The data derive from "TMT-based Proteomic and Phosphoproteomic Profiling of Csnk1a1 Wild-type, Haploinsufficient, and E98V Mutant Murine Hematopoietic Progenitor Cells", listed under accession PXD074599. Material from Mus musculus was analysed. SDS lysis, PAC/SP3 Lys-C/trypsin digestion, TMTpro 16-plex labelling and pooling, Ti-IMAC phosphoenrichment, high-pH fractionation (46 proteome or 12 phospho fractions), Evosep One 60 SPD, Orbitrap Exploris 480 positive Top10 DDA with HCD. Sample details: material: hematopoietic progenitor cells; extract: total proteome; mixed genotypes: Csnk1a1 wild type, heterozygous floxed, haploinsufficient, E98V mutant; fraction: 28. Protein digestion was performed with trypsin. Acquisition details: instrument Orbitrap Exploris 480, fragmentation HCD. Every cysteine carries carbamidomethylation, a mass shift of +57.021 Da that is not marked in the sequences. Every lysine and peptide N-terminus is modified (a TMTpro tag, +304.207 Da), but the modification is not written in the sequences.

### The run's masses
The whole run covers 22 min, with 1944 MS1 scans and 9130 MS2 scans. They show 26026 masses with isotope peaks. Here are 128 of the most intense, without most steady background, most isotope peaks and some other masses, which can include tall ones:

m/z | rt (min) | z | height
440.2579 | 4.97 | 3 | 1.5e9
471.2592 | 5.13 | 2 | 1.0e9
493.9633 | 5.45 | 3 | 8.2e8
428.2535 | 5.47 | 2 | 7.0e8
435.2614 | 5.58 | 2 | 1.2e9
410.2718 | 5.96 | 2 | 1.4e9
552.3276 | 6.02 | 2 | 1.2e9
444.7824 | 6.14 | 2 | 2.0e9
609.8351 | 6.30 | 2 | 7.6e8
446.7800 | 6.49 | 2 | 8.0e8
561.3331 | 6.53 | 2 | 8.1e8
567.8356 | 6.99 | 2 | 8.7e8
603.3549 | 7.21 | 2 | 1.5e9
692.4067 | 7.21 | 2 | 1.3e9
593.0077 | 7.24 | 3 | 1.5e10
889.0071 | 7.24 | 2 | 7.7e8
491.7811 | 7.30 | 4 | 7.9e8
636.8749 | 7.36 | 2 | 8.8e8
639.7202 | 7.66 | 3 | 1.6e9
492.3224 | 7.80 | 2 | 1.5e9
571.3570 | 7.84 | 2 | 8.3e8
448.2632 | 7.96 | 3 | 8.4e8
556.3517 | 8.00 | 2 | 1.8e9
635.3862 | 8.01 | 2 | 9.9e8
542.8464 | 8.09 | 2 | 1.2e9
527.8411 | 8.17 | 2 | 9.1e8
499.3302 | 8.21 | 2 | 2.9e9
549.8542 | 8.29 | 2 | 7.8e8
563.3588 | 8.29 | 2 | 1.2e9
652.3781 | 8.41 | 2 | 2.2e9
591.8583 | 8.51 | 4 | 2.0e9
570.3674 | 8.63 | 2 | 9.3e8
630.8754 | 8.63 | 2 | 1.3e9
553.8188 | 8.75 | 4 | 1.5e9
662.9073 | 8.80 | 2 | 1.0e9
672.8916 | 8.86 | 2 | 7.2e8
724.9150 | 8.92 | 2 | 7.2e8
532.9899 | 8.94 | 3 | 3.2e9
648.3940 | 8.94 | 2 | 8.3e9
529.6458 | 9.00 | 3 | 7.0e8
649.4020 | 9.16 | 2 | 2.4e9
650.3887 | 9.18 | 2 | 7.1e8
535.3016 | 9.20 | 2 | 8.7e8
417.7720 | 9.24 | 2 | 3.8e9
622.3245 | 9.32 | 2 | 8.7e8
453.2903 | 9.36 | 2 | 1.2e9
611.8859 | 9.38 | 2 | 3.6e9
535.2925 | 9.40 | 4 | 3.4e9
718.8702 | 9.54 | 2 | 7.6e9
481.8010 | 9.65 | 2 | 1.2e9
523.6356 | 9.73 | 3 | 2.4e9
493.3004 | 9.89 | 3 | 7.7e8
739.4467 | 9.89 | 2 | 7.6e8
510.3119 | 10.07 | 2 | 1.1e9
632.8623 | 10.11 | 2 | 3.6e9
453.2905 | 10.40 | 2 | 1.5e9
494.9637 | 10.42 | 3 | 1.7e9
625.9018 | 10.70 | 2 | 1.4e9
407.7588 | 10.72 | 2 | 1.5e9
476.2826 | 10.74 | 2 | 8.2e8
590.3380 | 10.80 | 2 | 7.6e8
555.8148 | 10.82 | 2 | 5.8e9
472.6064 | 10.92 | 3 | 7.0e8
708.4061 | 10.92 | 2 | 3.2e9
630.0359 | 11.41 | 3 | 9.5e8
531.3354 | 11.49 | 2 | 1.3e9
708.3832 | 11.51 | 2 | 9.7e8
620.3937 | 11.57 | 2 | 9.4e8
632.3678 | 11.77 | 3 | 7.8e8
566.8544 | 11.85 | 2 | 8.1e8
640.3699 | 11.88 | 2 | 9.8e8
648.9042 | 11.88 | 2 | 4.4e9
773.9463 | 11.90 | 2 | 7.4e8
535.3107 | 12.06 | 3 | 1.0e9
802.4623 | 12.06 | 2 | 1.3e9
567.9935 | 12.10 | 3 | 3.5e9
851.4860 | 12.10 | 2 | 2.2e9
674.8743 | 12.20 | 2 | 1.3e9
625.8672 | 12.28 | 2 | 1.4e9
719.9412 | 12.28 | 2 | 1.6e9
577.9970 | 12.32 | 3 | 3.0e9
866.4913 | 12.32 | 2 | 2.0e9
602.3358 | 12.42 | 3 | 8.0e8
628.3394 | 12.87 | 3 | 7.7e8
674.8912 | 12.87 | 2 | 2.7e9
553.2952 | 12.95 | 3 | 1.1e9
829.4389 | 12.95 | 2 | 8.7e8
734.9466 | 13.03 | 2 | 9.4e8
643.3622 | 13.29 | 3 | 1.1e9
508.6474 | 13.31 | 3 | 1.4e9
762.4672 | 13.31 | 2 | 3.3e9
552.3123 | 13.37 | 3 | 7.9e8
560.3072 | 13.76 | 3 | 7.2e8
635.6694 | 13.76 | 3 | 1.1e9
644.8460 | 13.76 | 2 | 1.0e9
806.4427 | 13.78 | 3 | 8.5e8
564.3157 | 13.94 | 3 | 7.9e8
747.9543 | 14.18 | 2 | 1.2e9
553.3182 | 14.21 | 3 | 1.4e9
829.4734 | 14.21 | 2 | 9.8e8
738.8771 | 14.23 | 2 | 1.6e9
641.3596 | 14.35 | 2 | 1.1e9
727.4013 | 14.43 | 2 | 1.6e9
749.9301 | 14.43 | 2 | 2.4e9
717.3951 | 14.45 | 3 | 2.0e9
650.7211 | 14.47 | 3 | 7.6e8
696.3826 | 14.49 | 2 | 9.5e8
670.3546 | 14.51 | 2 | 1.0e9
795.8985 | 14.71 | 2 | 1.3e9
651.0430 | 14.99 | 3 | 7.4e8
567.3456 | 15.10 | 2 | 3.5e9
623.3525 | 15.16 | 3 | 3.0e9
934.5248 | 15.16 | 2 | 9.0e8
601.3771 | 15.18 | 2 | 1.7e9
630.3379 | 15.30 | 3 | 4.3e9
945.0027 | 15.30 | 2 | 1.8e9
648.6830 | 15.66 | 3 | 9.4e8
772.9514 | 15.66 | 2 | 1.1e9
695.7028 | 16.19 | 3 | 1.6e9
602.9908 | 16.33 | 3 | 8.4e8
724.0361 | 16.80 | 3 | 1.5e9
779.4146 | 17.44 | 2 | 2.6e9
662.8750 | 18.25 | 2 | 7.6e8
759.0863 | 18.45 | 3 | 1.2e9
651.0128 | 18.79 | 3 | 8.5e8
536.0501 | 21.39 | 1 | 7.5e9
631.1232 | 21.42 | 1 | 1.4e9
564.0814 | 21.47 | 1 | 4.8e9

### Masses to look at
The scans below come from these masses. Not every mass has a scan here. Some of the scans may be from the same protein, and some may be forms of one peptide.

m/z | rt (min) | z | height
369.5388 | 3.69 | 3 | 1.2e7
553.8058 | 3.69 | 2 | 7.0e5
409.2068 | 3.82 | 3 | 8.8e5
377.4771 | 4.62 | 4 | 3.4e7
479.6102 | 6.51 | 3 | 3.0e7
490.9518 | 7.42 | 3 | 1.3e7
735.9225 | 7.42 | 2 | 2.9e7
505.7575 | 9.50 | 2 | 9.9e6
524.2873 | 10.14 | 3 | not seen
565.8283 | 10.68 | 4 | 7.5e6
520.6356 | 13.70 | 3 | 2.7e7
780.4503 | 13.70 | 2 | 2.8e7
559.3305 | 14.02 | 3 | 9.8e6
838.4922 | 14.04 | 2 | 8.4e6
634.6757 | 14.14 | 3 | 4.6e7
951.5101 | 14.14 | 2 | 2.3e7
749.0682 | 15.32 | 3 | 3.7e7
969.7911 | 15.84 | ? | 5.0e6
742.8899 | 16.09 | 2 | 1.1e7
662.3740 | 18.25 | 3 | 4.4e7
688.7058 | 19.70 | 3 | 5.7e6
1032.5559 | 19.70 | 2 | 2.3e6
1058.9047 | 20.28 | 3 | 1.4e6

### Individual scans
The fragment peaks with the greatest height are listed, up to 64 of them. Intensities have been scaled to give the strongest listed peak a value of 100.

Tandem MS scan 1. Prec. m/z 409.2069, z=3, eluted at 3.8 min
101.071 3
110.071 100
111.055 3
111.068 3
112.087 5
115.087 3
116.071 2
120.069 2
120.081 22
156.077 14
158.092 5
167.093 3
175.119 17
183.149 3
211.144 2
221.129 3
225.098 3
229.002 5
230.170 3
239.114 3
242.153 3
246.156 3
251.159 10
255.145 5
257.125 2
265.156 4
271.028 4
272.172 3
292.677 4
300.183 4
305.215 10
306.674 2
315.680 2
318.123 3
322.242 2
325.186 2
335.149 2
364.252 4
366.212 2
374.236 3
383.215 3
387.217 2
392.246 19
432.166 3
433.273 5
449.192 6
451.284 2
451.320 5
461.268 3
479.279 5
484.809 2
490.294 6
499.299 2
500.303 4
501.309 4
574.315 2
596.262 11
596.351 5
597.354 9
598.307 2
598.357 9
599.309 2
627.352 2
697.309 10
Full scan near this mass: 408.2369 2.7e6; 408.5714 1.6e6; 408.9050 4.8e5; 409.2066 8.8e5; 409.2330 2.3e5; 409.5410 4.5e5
Fragment annotation: 110.071 -> H immonium | 112.087 -> R-NH3 immonium | 120.081 -> F immonium | 158.092 -> y1-NH3 | 175.119 -> y1 | 225.098 -> y3 2+ | 239.114 -> internal HT | 265.156 -> b2 2+ | 305.215 -> tag ion | 306.674 -> b3-H2O 2+ | 315.680 -> b3 2+ | 318.123 -> y2-NH3 | 335.149 -> y2 | 364.252 -> a1 | 392.246 -> b1 | 432.166 -> y3-NH3 | 449.192 -> y3 | 501.309 -> a2 | 596.262 -> y4 | 697.309 -> y5
Best candidate: SHTFNCR [0.99]
From: Nuclear receptor coactivator 1 (Ncoa1, P70365) (or a close relative)

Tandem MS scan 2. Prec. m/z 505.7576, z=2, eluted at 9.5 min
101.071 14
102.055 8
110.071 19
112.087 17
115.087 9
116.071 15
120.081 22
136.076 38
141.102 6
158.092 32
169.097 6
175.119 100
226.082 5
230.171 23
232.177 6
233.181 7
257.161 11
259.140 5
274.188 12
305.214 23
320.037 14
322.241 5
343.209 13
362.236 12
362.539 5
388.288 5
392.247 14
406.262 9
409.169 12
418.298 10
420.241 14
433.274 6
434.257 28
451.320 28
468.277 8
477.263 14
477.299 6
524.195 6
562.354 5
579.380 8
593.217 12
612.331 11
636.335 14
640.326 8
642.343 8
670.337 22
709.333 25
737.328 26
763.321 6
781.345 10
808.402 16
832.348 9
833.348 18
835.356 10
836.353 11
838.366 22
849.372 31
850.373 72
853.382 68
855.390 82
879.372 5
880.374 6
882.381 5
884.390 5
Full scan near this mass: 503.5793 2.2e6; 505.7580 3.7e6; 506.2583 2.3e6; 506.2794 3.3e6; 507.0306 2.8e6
Fragment annotation: none
Best candidate: unknown

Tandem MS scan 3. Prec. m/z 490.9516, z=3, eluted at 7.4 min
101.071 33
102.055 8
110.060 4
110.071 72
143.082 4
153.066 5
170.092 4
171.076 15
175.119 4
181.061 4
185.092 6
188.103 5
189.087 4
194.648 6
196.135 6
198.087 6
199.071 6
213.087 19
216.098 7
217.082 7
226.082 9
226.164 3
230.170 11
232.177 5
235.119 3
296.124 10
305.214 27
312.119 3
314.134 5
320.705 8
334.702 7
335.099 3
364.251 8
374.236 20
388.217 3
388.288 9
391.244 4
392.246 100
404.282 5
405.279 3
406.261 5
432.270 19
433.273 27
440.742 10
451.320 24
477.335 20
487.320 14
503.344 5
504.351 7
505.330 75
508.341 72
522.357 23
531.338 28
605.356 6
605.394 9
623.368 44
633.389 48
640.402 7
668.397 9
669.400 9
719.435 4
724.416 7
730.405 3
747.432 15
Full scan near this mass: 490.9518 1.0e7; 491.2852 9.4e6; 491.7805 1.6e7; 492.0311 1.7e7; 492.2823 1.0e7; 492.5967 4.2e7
Fragment annotation: 101.071 -> Q immonium | 188.103 -> internal NT-CO | 189.087 -> internal TD-CO | 198.087 -> internal NT-H2O | 199.071 -> internal TD-H2O | 216.098 -> internal NT | 217.082 -> internal TD | 226.164 -> y1 2+ | 305.214 -> tag ion | 364.251 -> a1 | 392.246 -> b1 | 451.320 -> y1 | 477.335 -> a2 | 487.320 -> b2-H2O | 505.330 -> b2 | 508.341 -> y2 | 605.356 -> y3-H2O | 605.394 -> a3 | 623.368 -> y3 | 633.389 -> b3 | 719.435 -> a4 | 724.416 -> y4 | 730.405 -> b4-NH3 | 747.432 -> b4
Best candidate: SLQNTDGK [0.99]
From: BAG family molecular chaperone regulator 2 (Bag2, Q91YN9)

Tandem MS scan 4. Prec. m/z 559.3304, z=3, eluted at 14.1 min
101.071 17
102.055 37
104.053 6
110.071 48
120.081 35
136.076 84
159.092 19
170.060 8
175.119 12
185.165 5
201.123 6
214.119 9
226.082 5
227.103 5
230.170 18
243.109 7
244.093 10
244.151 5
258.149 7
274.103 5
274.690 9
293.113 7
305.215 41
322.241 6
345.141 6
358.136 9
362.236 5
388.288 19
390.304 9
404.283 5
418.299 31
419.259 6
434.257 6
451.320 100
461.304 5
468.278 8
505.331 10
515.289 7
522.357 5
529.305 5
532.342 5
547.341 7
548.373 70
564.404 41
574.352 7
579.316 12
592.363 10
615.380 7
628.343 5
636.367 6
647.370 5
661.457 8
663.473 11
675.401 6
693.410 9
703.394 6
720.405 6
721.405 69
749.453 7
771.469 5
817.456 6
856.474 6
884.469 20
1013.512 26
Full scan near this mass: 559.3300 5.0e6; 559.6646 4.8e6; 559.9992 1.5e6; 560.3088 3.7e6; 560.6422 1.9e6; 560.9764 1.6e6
Fragment annotation: 102.055 -> E immonium | 136.076 -> Y immonium | 293.113 -> internal EY | 305.215 -> tag ion | 390.304 -> a1 | 418.299 -> b1 | 451.320 -> y1 | 505.331 -> b2 | 564.404 -> y2 | 574.352 -> b3-H2O | 592.363 -> b3 | 663.473 -> y3 | 693.410 -> a4 | 703.394 -> b4-H2O | 721.405 -> b4 | 856.474 -> a5 | 884.469 -> b5 | 1013.512 -> b6
Best candidate: LSSEYEVIK [0.99]
From: Thyroid hormone receptor interactor 11 (Trip11, B2RY51)

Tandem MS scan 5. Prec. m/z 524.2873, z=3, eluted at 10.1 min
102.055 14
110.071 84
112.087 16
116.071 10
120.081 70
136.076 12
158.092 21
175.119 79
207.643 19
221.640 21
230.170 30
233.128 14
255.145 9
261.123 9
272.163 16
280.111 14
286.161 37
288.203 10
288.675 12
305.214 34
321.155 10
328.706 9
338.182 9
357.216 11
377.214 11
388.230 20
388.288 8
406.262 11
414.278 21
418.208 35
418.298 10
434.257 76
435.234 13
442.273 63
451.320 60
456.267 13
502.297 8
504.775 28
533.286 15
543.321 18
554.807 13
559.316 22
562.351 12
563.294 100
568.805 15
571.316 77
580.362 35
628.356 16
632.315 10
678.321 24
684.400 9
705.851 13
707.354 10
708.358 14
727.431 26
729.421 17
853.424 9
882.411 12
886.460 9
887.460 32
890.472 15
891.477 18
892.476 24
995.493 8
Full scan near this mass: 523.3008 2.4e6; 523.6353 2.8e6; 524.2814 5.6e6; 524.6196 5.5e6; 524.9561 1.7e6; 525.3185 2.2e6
Fragment annotation: 102.055 -> E immonium | 110.071 -> H immonium | 120.081 -> F immonium | 286.161 -> b2 2+ | 305.214 -> tag ion | 406.262 -> a1 | 434.257 -> b1 | 451.320 -> y1 | 543.321 -> a2 | 562.351 -> y2-H2O | 571.316 -> b2 | 580.362 -> y2 | 684.400 -> b3 | 727.431 -> y3 | 887.460 -> y4
Best candidate: EHICFEK [0.99]
From: Oxidoreductase NAD-binding domain-containing protein 1 (Oxnad1, Q8VE38)

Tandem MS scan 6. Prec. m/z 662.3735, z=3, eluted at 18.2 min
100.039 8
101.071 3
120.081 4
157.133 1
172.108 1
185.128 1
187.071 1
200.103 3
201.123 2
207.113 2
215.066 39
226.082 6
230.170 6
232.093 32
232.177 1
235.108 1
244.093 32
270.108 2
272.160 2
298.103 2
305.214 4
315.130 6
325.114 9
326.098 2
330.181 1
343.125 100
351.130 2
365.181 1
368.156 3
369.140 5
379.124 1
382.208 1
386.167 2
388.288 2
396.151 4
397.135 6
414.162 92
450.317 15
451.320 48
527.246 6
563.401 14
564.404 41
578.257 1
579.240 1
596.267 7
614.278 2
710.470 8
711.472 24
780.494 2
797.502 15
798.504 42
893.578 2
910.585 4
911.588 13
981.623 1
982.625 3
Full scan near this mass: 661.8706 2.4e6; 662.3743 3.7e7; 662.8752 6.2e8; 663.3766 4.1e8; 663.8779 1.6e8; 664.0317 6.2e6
Fragment annotation: none
Best candidate: no reliable match

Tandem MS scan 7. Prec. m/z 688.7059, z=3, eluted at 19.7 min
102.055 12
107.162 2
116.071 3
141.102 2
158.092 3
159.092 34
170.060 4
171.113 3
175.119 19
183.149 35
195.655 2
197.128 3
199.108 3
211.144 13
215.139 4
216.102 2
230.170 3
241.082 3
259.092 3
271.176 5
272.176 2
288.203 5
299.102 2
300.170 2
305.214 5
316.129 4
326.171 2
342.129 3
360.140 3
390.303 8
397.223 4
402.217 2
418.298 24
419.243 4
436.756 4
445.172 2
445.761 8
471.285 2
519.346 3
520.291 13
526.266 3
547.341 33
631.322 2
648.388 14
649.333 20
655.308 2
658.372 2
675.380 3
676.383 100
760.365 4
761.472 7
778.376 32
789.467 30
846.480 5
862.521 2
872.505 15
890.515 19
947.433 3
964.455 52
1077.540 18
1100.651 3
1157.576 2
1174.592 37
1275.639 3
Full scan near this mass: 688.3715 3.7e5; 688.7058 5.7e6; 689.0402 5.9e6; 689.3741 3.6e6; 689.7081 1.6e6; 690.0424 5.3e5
Fragment annotation: 102.055 -> E immonium | 158.092 -> y1-NH3 | 159.092 -> W immonium | 171.113 -> internal TP-CO | 175.119 -> y1 | 183.149 -> internal PL-CO | 197.128 -> internal IT-H2O | 199.108 -> internal TP | 211.144 -> internal PL | 215.139 -> internal IT | 241.082 -> internal EE-H2O | 259.092 -> internal EE | 271.176 -> y2-NH3 | 272.176 -> internal LW-CO | 288.203 -> y2 | 300.170 -> internal LW | 305.214 -> tag ion | 316.129 -> internal WE | 342.129 -> internal EET-H2O | 360.140 -> internal EET | 390.303 -> a1 | 397.223 -> internal PLW | 402.217 -> y3-NH3 | 418.298 -> b1 | 419.243 -> y3 | 445.172 -> internal WEE | 519.346 -> a2 | 520.291 -> y4 | 526.266 -> internal PLWE | 547.341 -> b2 | 631.322 -> y5-H2O | 648.388 -> a3 | 649.333 -> y5 | 655.308 -> internal PLWEE | 658.372 -> b3-H2O | 676.383 -> b3 | 760.365 -> y6-H2O | 761.472 -> a4 | 778.376 -> y6 | 789.467 -> b4 | 862.521 -> a5 | 872.505 -> b5-H2O | 890.515 -> b5 | 947.433 -> y7-NH3 | 964.455 -> y7 | 1077.540 -> y8 | 1100.651 -> b7 | 1174.592 -> y9 | 1275.639 -> y10
Best candidate: IEEITPLWEETMLR [0.99]
From: WD repeat- and FYVE domain-containing protein 4 (Wdfy4, E9Q2M9)

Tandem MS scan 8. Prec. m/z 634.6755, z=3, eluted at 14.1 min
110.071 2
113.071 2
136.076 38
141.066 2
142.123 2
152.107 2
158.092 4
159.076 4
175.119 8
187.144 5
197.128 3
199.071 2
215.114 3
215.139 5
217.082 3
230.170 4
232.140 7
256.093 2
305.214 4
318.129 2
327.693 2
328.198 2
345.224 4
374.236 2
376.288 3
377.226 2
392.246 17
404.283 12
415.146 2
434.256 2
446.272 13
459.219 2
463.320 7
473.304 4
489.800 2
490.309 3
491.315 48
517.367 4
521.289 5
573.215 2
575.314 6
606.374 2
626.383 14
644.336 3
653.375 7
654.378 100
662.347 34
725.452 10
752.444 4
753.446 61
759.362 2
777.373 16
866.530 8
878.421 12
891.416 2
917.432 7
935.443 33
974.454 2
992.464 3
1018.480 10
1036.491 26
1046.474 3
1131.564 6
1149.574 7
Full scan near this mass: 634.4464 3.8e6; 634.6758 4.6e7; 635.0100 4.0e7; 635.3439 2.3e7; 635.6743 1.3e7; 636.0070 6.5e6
Fragment annotation: 136.076 -> Y immonium | 141.066 -> internal TG-H2O | 158.092 -> y1-NH3 | 159.076 -> internal TG | 175.119 -> y1 | 187.144 -> internal LT-CO | 197.128 -> internal LT-H2O | 199.071 -> internal TD-H2O | 215.114 -> y2-NH3 | 215.139 -> internal LT | 217.082 -> internal TD | 232.140 -> y2 | 305.214 -> tag ion | 318.129 -> internal SET | 328.198 -> y3-NH3 | 345.224 -> y3 | 392.246 -> b1 | 446.272 -> y4 | 459.219 -> y9-H2O 2+ | 463.320 -> a2 | 473.304 -> b2-H2O | 491.315 -> b2 | 575.314 -> y5 | 626.383 -> a3 | 644.336 -> y6-H2O | 654.378 -> b3 | 662.347 -> y6 | 725.452 -> a4 | 753.446 -> b4 | 759.362 -> y7-H2O | 777.373 -> y7 | 866.530 -> b5 | 878.421 -> y8 | 917.432 -> y9-H2O | 935.443 -> y9 | 1018.480 -> y10-H2O | 1036.491 -> y10 | 1131.564 -> y11-H2O | 1149.574 -> y11
Best candidate: SVYVLTGTDSETLGR [0.99]
From: WD repeat- and FYVE domain-containing protein 4 (Wdfy4, E9Q2M9)

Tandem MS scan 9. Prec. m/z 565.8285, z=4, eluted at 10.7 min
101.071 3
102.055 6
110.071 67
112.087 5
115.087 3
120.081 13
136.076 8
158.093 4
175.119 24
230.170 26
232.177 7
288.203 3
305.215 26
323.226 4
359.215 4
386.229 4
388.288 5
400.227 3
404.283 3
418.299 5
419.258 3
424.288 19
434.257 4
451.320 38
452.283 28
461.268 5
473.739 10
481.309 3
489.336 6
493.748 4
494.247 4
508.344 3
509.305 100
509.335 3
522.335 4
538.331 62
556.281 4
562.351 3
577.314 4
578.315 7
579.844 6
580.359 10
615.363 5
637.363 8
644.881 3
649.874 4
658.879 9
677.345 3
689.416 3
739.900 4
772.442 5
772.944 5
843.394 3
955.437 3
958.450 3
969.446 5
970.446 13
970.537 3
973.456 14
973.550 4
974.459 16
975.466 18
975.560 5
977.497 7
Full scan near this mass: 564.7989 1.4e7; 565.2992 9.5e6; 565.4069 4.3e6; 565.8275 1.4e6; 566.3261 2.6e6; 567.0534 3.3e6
Fragment annotation: 102.055 -> E immonium | 110.071 -> H immonium | 112.087 -> R-NH3 immonium | 305.215 -> tag ion | 323.226 -> b3 2+ | 359.215 -> y3 2+ | 451.320 -> y1 | 489.336 -> b2 | 562.351 -> y2-H2O | 579.844 -> b8 2+ | 580.359 -> y2 | 615.363 -> b9 2+ | 649.874 -> b10-H2O 2+ | 658.879 -> b10 2+ | 772.442 -> b12 2+ | 772.944 -> b12 2+ 13C
Best candidate: AIRDGVIEASINHEK [0.98]
From: 26S proteasome non-ATPase regulatory subunit 3 (Psmd3, P14685)

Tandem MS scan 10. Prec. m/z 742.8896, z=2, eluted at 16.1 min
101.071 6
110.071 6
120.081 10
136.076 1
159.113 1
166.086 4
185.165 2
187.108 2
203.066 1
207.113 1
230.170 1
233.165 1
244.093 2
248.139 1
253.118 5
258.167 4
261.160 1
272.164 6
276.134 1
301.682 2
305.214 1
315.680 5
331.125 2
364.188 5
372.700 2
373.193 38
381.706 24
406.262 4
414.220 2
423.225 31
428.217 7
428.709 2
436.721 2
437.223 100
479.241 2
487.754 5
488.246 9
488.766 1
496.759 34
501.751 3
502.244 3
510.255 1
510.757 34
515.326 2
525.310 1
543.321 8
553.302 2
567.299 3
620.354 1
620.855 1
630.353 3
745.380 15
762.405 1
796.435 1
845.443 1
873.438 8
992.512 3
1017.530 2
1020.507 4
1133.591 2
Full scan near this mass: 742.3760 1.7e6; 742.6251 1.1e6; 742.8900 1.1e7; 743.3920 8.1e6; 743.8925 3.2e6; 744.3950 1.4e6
Fragment annotation: 101.071 -> Q immonium | 110.071 -> H immonium | 120.081 -> F immonium | 159.113 -> internal VS-CO | 166.086 -> y1 | 187.108 -> internal VS | 203.066 -> internal SD | 233.165 -> internal FL-CO | 244.093 -> internal DQ | 248.139 -> internal QF-CO | 253.118 -> y2 | 261.160 -> internal FL | 276.134 -> internal QF | 305.214 -> tag ion | 331.125 -> internal SDQ | 406.262 -> b1 | 428.217 -> b5-H2O 2+ | 428.709 -> b5-NH3 2+ | 437.223 -> b5 2+ | 501.751 -> b6-H2O 2+ | 502.244 -> b6-NH3 2+ | 510.757 -> b6 2+ | 515.326 -> a2 | 525.310 -> b2-H2O | 543.321 -> b2 | 567.299 -> b7 2+ | 630.353 -> b3 | 745.380 -> b4 | 845.443 -> a5 | 873.438 -> b5 | 992.512 -> a6 | 1020.507 -> b6 | 1133.591 -> b7
Best candidate: THSDQFLVSF [0.99]
From: ATP synthase F(1) complex subunit gamma, mitochondrial (Atp5f1c, Q91VR2)

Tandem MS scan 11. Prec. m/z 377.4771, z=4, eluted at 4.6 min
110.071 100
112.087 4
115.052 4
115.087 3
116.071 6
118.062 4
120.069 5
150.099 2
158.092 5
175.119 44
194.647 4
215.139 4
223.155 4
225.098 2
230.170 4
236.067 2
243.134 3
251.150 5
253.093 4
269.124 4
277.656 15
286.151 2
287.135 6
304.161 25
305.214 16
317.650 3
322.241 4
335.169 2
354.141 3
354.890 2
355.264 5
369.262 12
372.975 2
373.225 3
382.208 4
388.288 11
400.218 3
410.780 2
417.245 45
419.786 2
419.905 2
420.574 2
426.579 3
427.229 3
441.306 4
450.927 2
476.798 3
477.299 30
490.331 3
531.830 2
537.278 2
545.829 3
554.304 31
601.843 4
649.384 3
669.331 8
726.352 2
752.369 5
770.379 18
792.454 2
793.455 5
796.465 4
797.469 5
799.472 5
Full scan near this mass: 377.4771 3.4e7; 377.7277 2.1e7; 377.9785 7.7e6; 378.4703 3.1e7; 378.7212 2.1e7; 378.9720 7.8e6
Fragment annotation: 110.071 -> H immonium | 112.087 -> R-NH3 immonium | 158.092 -> y1-NH3 | 175.119 -> y1 | 215.139 -> internal LE-CO | 223.155 -> internal HL-CO | 225.098 -> internal DH-CO | 243.134 -> internal LE | 251.150 -> internal HL | 253.093 -> internal DH | 277.656 -> y4 2+ | 286.151 -> y2-H2O | 287.135 -> y2-NH3 | 304.161 -> y2 | 305.214 -> tag ion | 335.169 -> y5 2+ | 354.141 -> internal TDH | 369.262 -> b1 2+ | 372.975 -> p-H2O 4+ | 373.225 -> p-NH3 4+ | 400.218 -> y3-NH3 | 410.780 -> b2-H2O 2+ | 417.245 -> y3 | 419.786 -> b2 2+ | 477.299 -> b3 2+ | 537.278 -> y4-NH3 | 545.829 -> b4 2+ | 554.304 -> y4 | 669.331 -> y5 | 752.369 -> y6-H2O | 770.379 -> y6
Best candidate: KTDHLER [0.99]
From: Oxidoreductase NAD-binding domain-containing protein 1 (Oxnad1, Q8VE38)

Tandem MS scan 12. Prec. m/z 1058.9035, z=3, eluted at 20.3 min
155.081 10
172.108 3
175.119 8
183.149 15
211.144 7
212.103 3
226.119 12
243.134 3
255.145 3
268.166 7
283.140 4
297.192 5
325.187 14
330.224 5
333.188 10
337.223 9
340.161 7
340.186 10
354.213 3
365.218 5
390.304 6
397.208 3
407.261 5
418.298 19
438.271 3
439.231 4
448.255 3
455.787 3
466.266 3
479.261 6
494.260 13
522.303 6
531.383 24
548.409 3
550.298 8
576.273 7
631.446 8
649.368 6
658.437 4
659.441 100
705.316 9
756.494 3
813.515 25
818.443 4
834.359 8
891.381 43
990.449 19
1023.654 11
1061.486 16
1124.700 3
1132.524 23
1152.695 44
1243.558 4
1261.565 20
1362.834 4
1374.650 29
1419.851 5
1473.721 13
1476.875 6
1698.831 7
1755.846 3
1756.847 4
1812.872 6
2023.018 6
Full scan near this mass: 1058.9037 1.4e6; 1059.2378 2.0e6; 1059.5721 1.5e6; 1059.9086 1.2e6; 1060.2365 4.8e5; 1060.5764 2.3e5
Fragment annotation: 155.081 -> internal PG | 175.119 -> y1 | 183.149 -> internal PL-CO | 211.144 -> internal PL | 212.103 -> internal GGP | 226.119 -> internal QP | 243.134 -> internal LE | 268.166 -> internal GPL | 283.140 -> internal QPG | 325.187 -> internal PLGG | 333.188 -> y3 | 340.186 -> internal PLE | 365.218 -> internal PGPL | 390.304 -> a1 | 397.208 -> internal GPLE | 418.298 -> b1 | 438.271 -> internal PGAVL | 479.261 -> internal PLGGPG | 494.260 -> internal PGPLE | 531.383 -> b2 | 576.273 -> y5 | 631.446 -> a3 | 659.441 -> b3 | 705.316 -> y6 | 756.494 -> b4 | 813.515 -> b5 | 834.359 -> y7 | 891.381 -> y8 | 990.449 -> y9 | 1023.654 -> b7 | 1061.486 -> y10 | 1124.700 -> a8 | 1132.524 -> y11 | 1152.695 -> b8 | 1243.558 -> y12-H2O | 1261.565 -> y12 | 1362.834 -> b10 | 1374.650 -> y13 | 1419.851 -> b11 | 1473.721 -> y14 | 1476.875 -> b12 | 1698.831 -> y17 | 1755.846 -> y18 | 1756.847 -> y18 13C | 1812.872 -> y19 | 2023.018 -> y21
Best candidate: LLQPGPLEPLGGPGAVLEAAVGEENEGTR [0.99]
From: Sorting nexin-4 (Snx4, Q91YJ2)

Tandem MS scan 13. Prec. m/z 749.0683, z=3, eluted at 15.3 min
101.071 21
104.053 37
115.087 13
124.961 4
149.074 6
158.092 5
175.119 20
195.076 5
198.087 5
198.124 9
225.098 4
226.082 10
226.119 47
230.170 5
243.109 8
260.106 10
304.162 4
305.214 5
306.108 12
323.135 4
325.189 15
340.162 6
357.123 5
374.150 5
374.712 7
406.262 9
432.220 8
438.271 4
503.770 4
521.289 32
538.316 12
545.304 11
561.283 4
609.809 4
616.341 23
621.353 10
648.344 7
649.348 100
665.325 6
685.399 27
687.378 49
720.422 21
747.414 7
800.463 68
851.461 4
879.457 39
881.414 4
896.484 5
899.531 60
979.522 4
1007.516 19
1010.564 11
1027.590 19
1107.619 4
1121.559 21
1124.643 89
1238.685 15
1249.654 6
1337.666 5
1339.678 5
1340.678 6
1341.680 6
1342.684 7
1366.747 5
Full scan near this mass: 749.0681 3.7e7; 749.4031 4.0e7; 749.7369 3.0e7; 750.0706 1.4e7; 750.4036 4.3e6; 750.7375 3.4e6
Fragment annotation: 101.071 -> Q immonium | 104.053 -> M immonium | 158.092 -> y1-NH3 | 175.119 -> y1 | 198.124 -> internal PQ-CO | 226.119 -> internal PQ | 243.109 -> internal QN | 260.106 -> internal MQ | 304.162 -> y2 | 305.214 -> tag ion | 325.189 -> internal PQV | 340.162 -> internal QNP | 374.150 -> internal MQN | 406.262 -> b1 | 432.220 -> y3 | 438.271 -> internal PQVL | 521.289 -> b2 | 545.304 -> y4 | 616.341 -> y5 | 621.353 -> a3 | 649.348 -> b3 | 687.378 -> y6 | 800.463 -> y7 | 851.461 -> a5 | 879.457 -> b5 | 899.531 -> y8 | 979.522 -> a6 | 1007.516 -> b6 | 1010.564 -> y9-NH3 | 1027.590 -> y9 | 1107.619 -> y10-NH3 | 1121.559 -> b7 | 1124.643 -> y10 | 1238.685 -> y11 | 1366.747 -> y12
Best candidate: TDQVMQNPQVLAALQER [0.99]
From: Nucleosome assembly protein 1-like 4 (Nap1l4, Q78ZA7)

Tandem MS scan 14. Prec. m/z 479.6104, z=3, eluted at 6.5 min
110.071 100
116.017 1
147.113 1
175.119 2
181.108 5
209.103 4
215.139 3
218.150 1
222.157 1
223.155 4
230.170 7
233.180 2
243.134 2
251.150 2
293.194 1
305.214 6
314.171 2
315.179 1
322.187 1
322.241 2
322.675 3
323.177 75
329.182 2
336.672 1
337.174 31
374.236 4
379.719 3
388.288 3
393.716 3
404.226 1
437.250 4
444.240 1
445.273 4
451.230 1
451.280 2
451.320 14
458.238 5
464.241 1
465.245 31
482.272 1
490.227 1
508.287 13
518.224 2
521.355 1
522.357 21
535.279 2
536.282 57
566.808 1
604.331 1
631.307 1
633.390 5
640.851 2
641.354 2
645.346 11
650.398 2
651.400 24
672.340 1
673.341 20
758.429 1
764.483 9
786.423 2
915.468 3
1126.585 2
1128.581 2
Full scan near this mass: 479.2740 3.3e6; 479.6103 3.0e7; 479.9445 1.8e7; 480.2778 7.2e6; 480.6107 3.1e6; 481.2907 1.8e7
Fragment annotation: 110.071 -> H immonium | 181.108 -> internal AH-CO | 209.103 -> internal AH | 215.139 -> internal IE-CO | 223.155 -> internal HI-CO | 243.134 -> internal IE | 251.150 -> internal HI | 305.214 -> tag ion | 314.171 -> internal IEA | 322.187 -> internal AHI | 337.174 -> b3 2+ | 374.236 -> y4-NH3 2+ | 393.716 -> b4 2+ | 437.250 -> a1 | 451.230 -> internal AHIE | 451.280 -> y5 2+ | 451.320 -> y1 | 458.238 -> b5 2+ | 465.245 -> b1 | 508.287 -> a2 | 522.357 -> y2 | 536.282 -> b2 | 633.390 -> y3-H2O | 645.346 -> a3 | 651.400 -> y3 | 673.341 -> b3 | 758.429 -> a4 | 764.483 -> y4 | 786.423 -> b4 | 915.468 -> b5
Best candidate: CAHIEAK [0.99]
From: Nucleosome assembly protein 1-like 4 (Nap1l4, Q78ZA7)

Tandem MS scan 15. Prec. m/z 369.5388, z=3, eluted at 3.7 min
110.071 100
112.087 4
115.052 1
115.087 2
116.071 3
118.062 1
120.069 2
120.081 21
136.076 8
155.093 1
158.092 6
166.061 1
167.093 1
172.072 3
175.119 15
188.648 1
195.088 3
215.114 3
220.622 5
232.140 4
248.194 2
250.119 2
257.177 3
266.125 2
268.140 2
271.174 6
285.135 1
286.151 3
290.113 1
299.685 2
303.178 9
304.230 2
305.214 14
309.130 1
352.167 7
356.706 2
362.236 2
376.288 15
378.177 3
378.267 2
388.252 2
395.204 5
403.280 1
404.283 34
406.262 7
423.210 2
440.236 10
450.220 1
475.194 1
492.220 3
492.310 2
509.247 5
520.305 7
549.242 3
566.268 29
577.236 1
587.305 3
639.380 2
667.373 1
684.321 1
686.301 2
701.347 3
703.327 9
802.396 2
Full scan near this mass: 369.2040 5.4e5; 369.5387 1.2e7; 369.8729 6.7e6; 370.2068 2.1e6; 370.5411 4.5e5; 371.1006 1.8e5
Fragment annotation: 110.071 -> H immonium | 112.087 -> R-NH3 immonium | 136.076 -> Y immonium | 158.092 -> y1-NH3 | 167.093 -> internal HG-CO | 172.072 -> internal GN | 175.119 -> y1 | 195.088 -> internal HG | 215.114 -> y2-NH3 | 232.140 -> y2 | 271.174 -> b2 2+ | 299.685 -> b3 2+ | 305.214 -> tag ion | 309.130 -> internal HGN | 352.167 -> y6 2+ | 356.706 -> b4 2+ | 376.288 -> a1 | 378.177 -> y3-NH3 | 395.204 -> y3 | 404.283 -> b1 | 492.220 -> y4-NH3 | 509.247 -> y4 | 549.242 -> y5-NH3 | 566.268 -> y5 | 686.301 -> y6-NH3 | 703.327 -> y6
Best candidate: VHGNYGR [0.99]
From: Sorting nexin-4 (Snx4, Q91YJ2)

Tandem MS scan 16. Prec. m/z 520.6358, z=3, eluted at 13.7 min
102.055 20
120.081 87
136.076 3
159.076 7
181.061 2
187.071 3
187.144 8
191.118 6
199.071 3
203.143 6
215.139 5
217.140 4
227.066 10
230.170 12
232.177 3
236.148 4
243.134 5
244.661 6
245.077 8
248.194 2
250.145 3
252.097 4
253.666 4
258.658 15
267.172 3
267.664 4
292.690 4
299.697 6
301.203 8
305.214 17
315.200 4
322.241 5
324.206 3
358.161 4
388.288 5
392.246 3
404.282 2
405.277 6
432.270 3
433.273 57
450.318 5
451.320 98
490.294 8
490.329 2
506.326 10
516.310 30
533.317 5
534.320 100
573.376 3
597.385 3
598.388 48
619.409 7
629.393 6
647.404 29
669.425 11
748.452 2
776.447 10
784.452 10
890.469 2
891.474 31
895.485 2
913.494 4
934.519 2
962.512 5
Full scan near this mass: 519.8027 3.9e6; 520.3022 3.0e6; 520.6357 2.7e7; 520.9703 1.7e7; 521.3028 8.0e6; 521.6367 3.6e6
Fragment annotation: 102.055 -> E immonium | 120.081 -> F immonium | 159.076 -> internal DA-CO | 187.071 -> internal DA | 187.144 -> internal TL-CO | 215.139 -> internal TL | 227.066 -> internal ED-H2O | 243.134 -> internal LE | 245.077 -> internal ED | 299.697 -> y2 2+ | 305.214 -> tag ion | 358.161 -> internal LED | 405.277 -> a1 | 433.273 -> b1 | 451.320 -> y1 | 506.326 -> a2 | 516.310 -> b2-H2O | 534.320 -> b2 | 598.388 -> y2 | 619.409 -> a3 | 629.393 -> b3-H2O | 647.404 -> b3 | 669.425 -> y3 | 748.452 -> a4 | 776.447 -> b4 | 784.452 -> y4 | 891.474 -> b5 | 895.485 -> y5-H2O | 913.494 -> y5 | 934.519 -> a6 | 962.512 -> b6
Best candidate: QTLEDAFK [0.99]
From: WD repeat- and FYVE domain-containing protein 4 (Wdfy4, E9Q2M9) (or a close relative)

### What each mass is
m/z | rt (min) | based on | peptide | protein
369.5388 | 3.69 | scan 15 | VHGNYGR | Snx4
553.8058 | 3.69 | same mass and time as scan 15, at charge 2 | VHGNYGR | Snx4
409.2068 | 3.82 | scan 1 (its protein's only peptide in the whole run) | SHTFNCR | Ncoa1 (or a close relative) (rests on one peptide)
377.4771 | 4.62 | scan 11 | KTDHLER | Oxnad1
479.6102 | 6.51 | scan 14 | CAHIEAK | Nap1l4
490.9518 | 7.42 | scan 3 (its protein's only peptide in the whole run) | SLQNTDGK | Bag2 (rests on one peptide)
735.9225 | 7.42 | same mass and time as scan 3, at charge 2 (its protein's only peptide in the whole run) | SLQNTDGK | Bag2 (rests on one peptide)
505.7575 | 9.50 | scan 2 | unknown | -
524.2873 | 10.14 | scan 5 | EHICFEK | Oxnad1
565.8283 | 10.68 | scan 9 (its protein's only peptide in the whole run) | AIRDGVIEASINHEK | Psmd3 (rests on one peptide)
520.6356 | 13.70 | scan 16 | QTLEDAFK | Wdfy4 (or a close relative)
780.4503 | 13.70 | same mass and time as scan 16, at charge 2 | QTLEDAFK | Wdfy4 (or a close relative)
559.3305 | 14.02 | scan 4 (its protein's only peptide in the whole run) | LSSEYEVIK | Trip11 (rests on one peptide)
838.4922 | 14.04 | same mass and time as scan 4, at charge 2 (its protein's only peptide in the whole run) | LSSEYEVIK | Trip11 (rests on one peptide)
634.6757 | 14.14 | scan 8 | SVYVLTGTDSETLGR | Wdfy4
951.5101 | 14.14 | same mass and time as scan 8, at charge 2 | SVYVLTGTDSETLGR | Wdfy4
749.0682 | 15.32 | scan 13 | TDQVMQNPQVLAALQER | Nap1l4
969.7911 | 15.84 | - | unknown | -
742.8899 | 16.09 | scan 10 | THSDQFLVSF | Atp5f1c
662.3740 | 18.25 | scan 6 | unknown | -
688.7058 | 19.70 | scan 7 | IEEITPLWEETMLR | Wdfy4
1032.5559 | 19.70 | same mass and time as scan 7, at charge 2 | IEEITPLWEETMLR | Wdfy4
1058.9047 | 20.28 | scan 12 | LLQPGPLEPLGGPGAVLEAAVGEENEGTR | Snx4

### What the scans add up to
- Scans 5 and 11: 2 peptides of Oxidoreductase NAD-binding domain-containing protein 1 (Oxnad1, Q8VE38). These scans cover residues 46-52 and 303-309 of its 311 residues.
- Scans 7, 8 and 16: 3 peptides of WD repeat- and FYVE domain-containing protein 4 (Wdfy4, E9Q2M9). These scans cover residues 143-157, 2129-2136 and 2150-2163 of its 3183 residues. 1 of the peptides could also come from a close relative.
- Scans 12 and 15: 2 peptides of Sorting nexin-4 (Snx4, Q91YJ2). These scans cover residues 11-39 and 254-260 of its 450 residues.
- Scans 13 and 14: 2 peptides of Nucleosome assembly protein 1-like 4 (Nap1l4, Q78ZA7). These scans cover residues 28-44 and 77-83 of its 375 residues.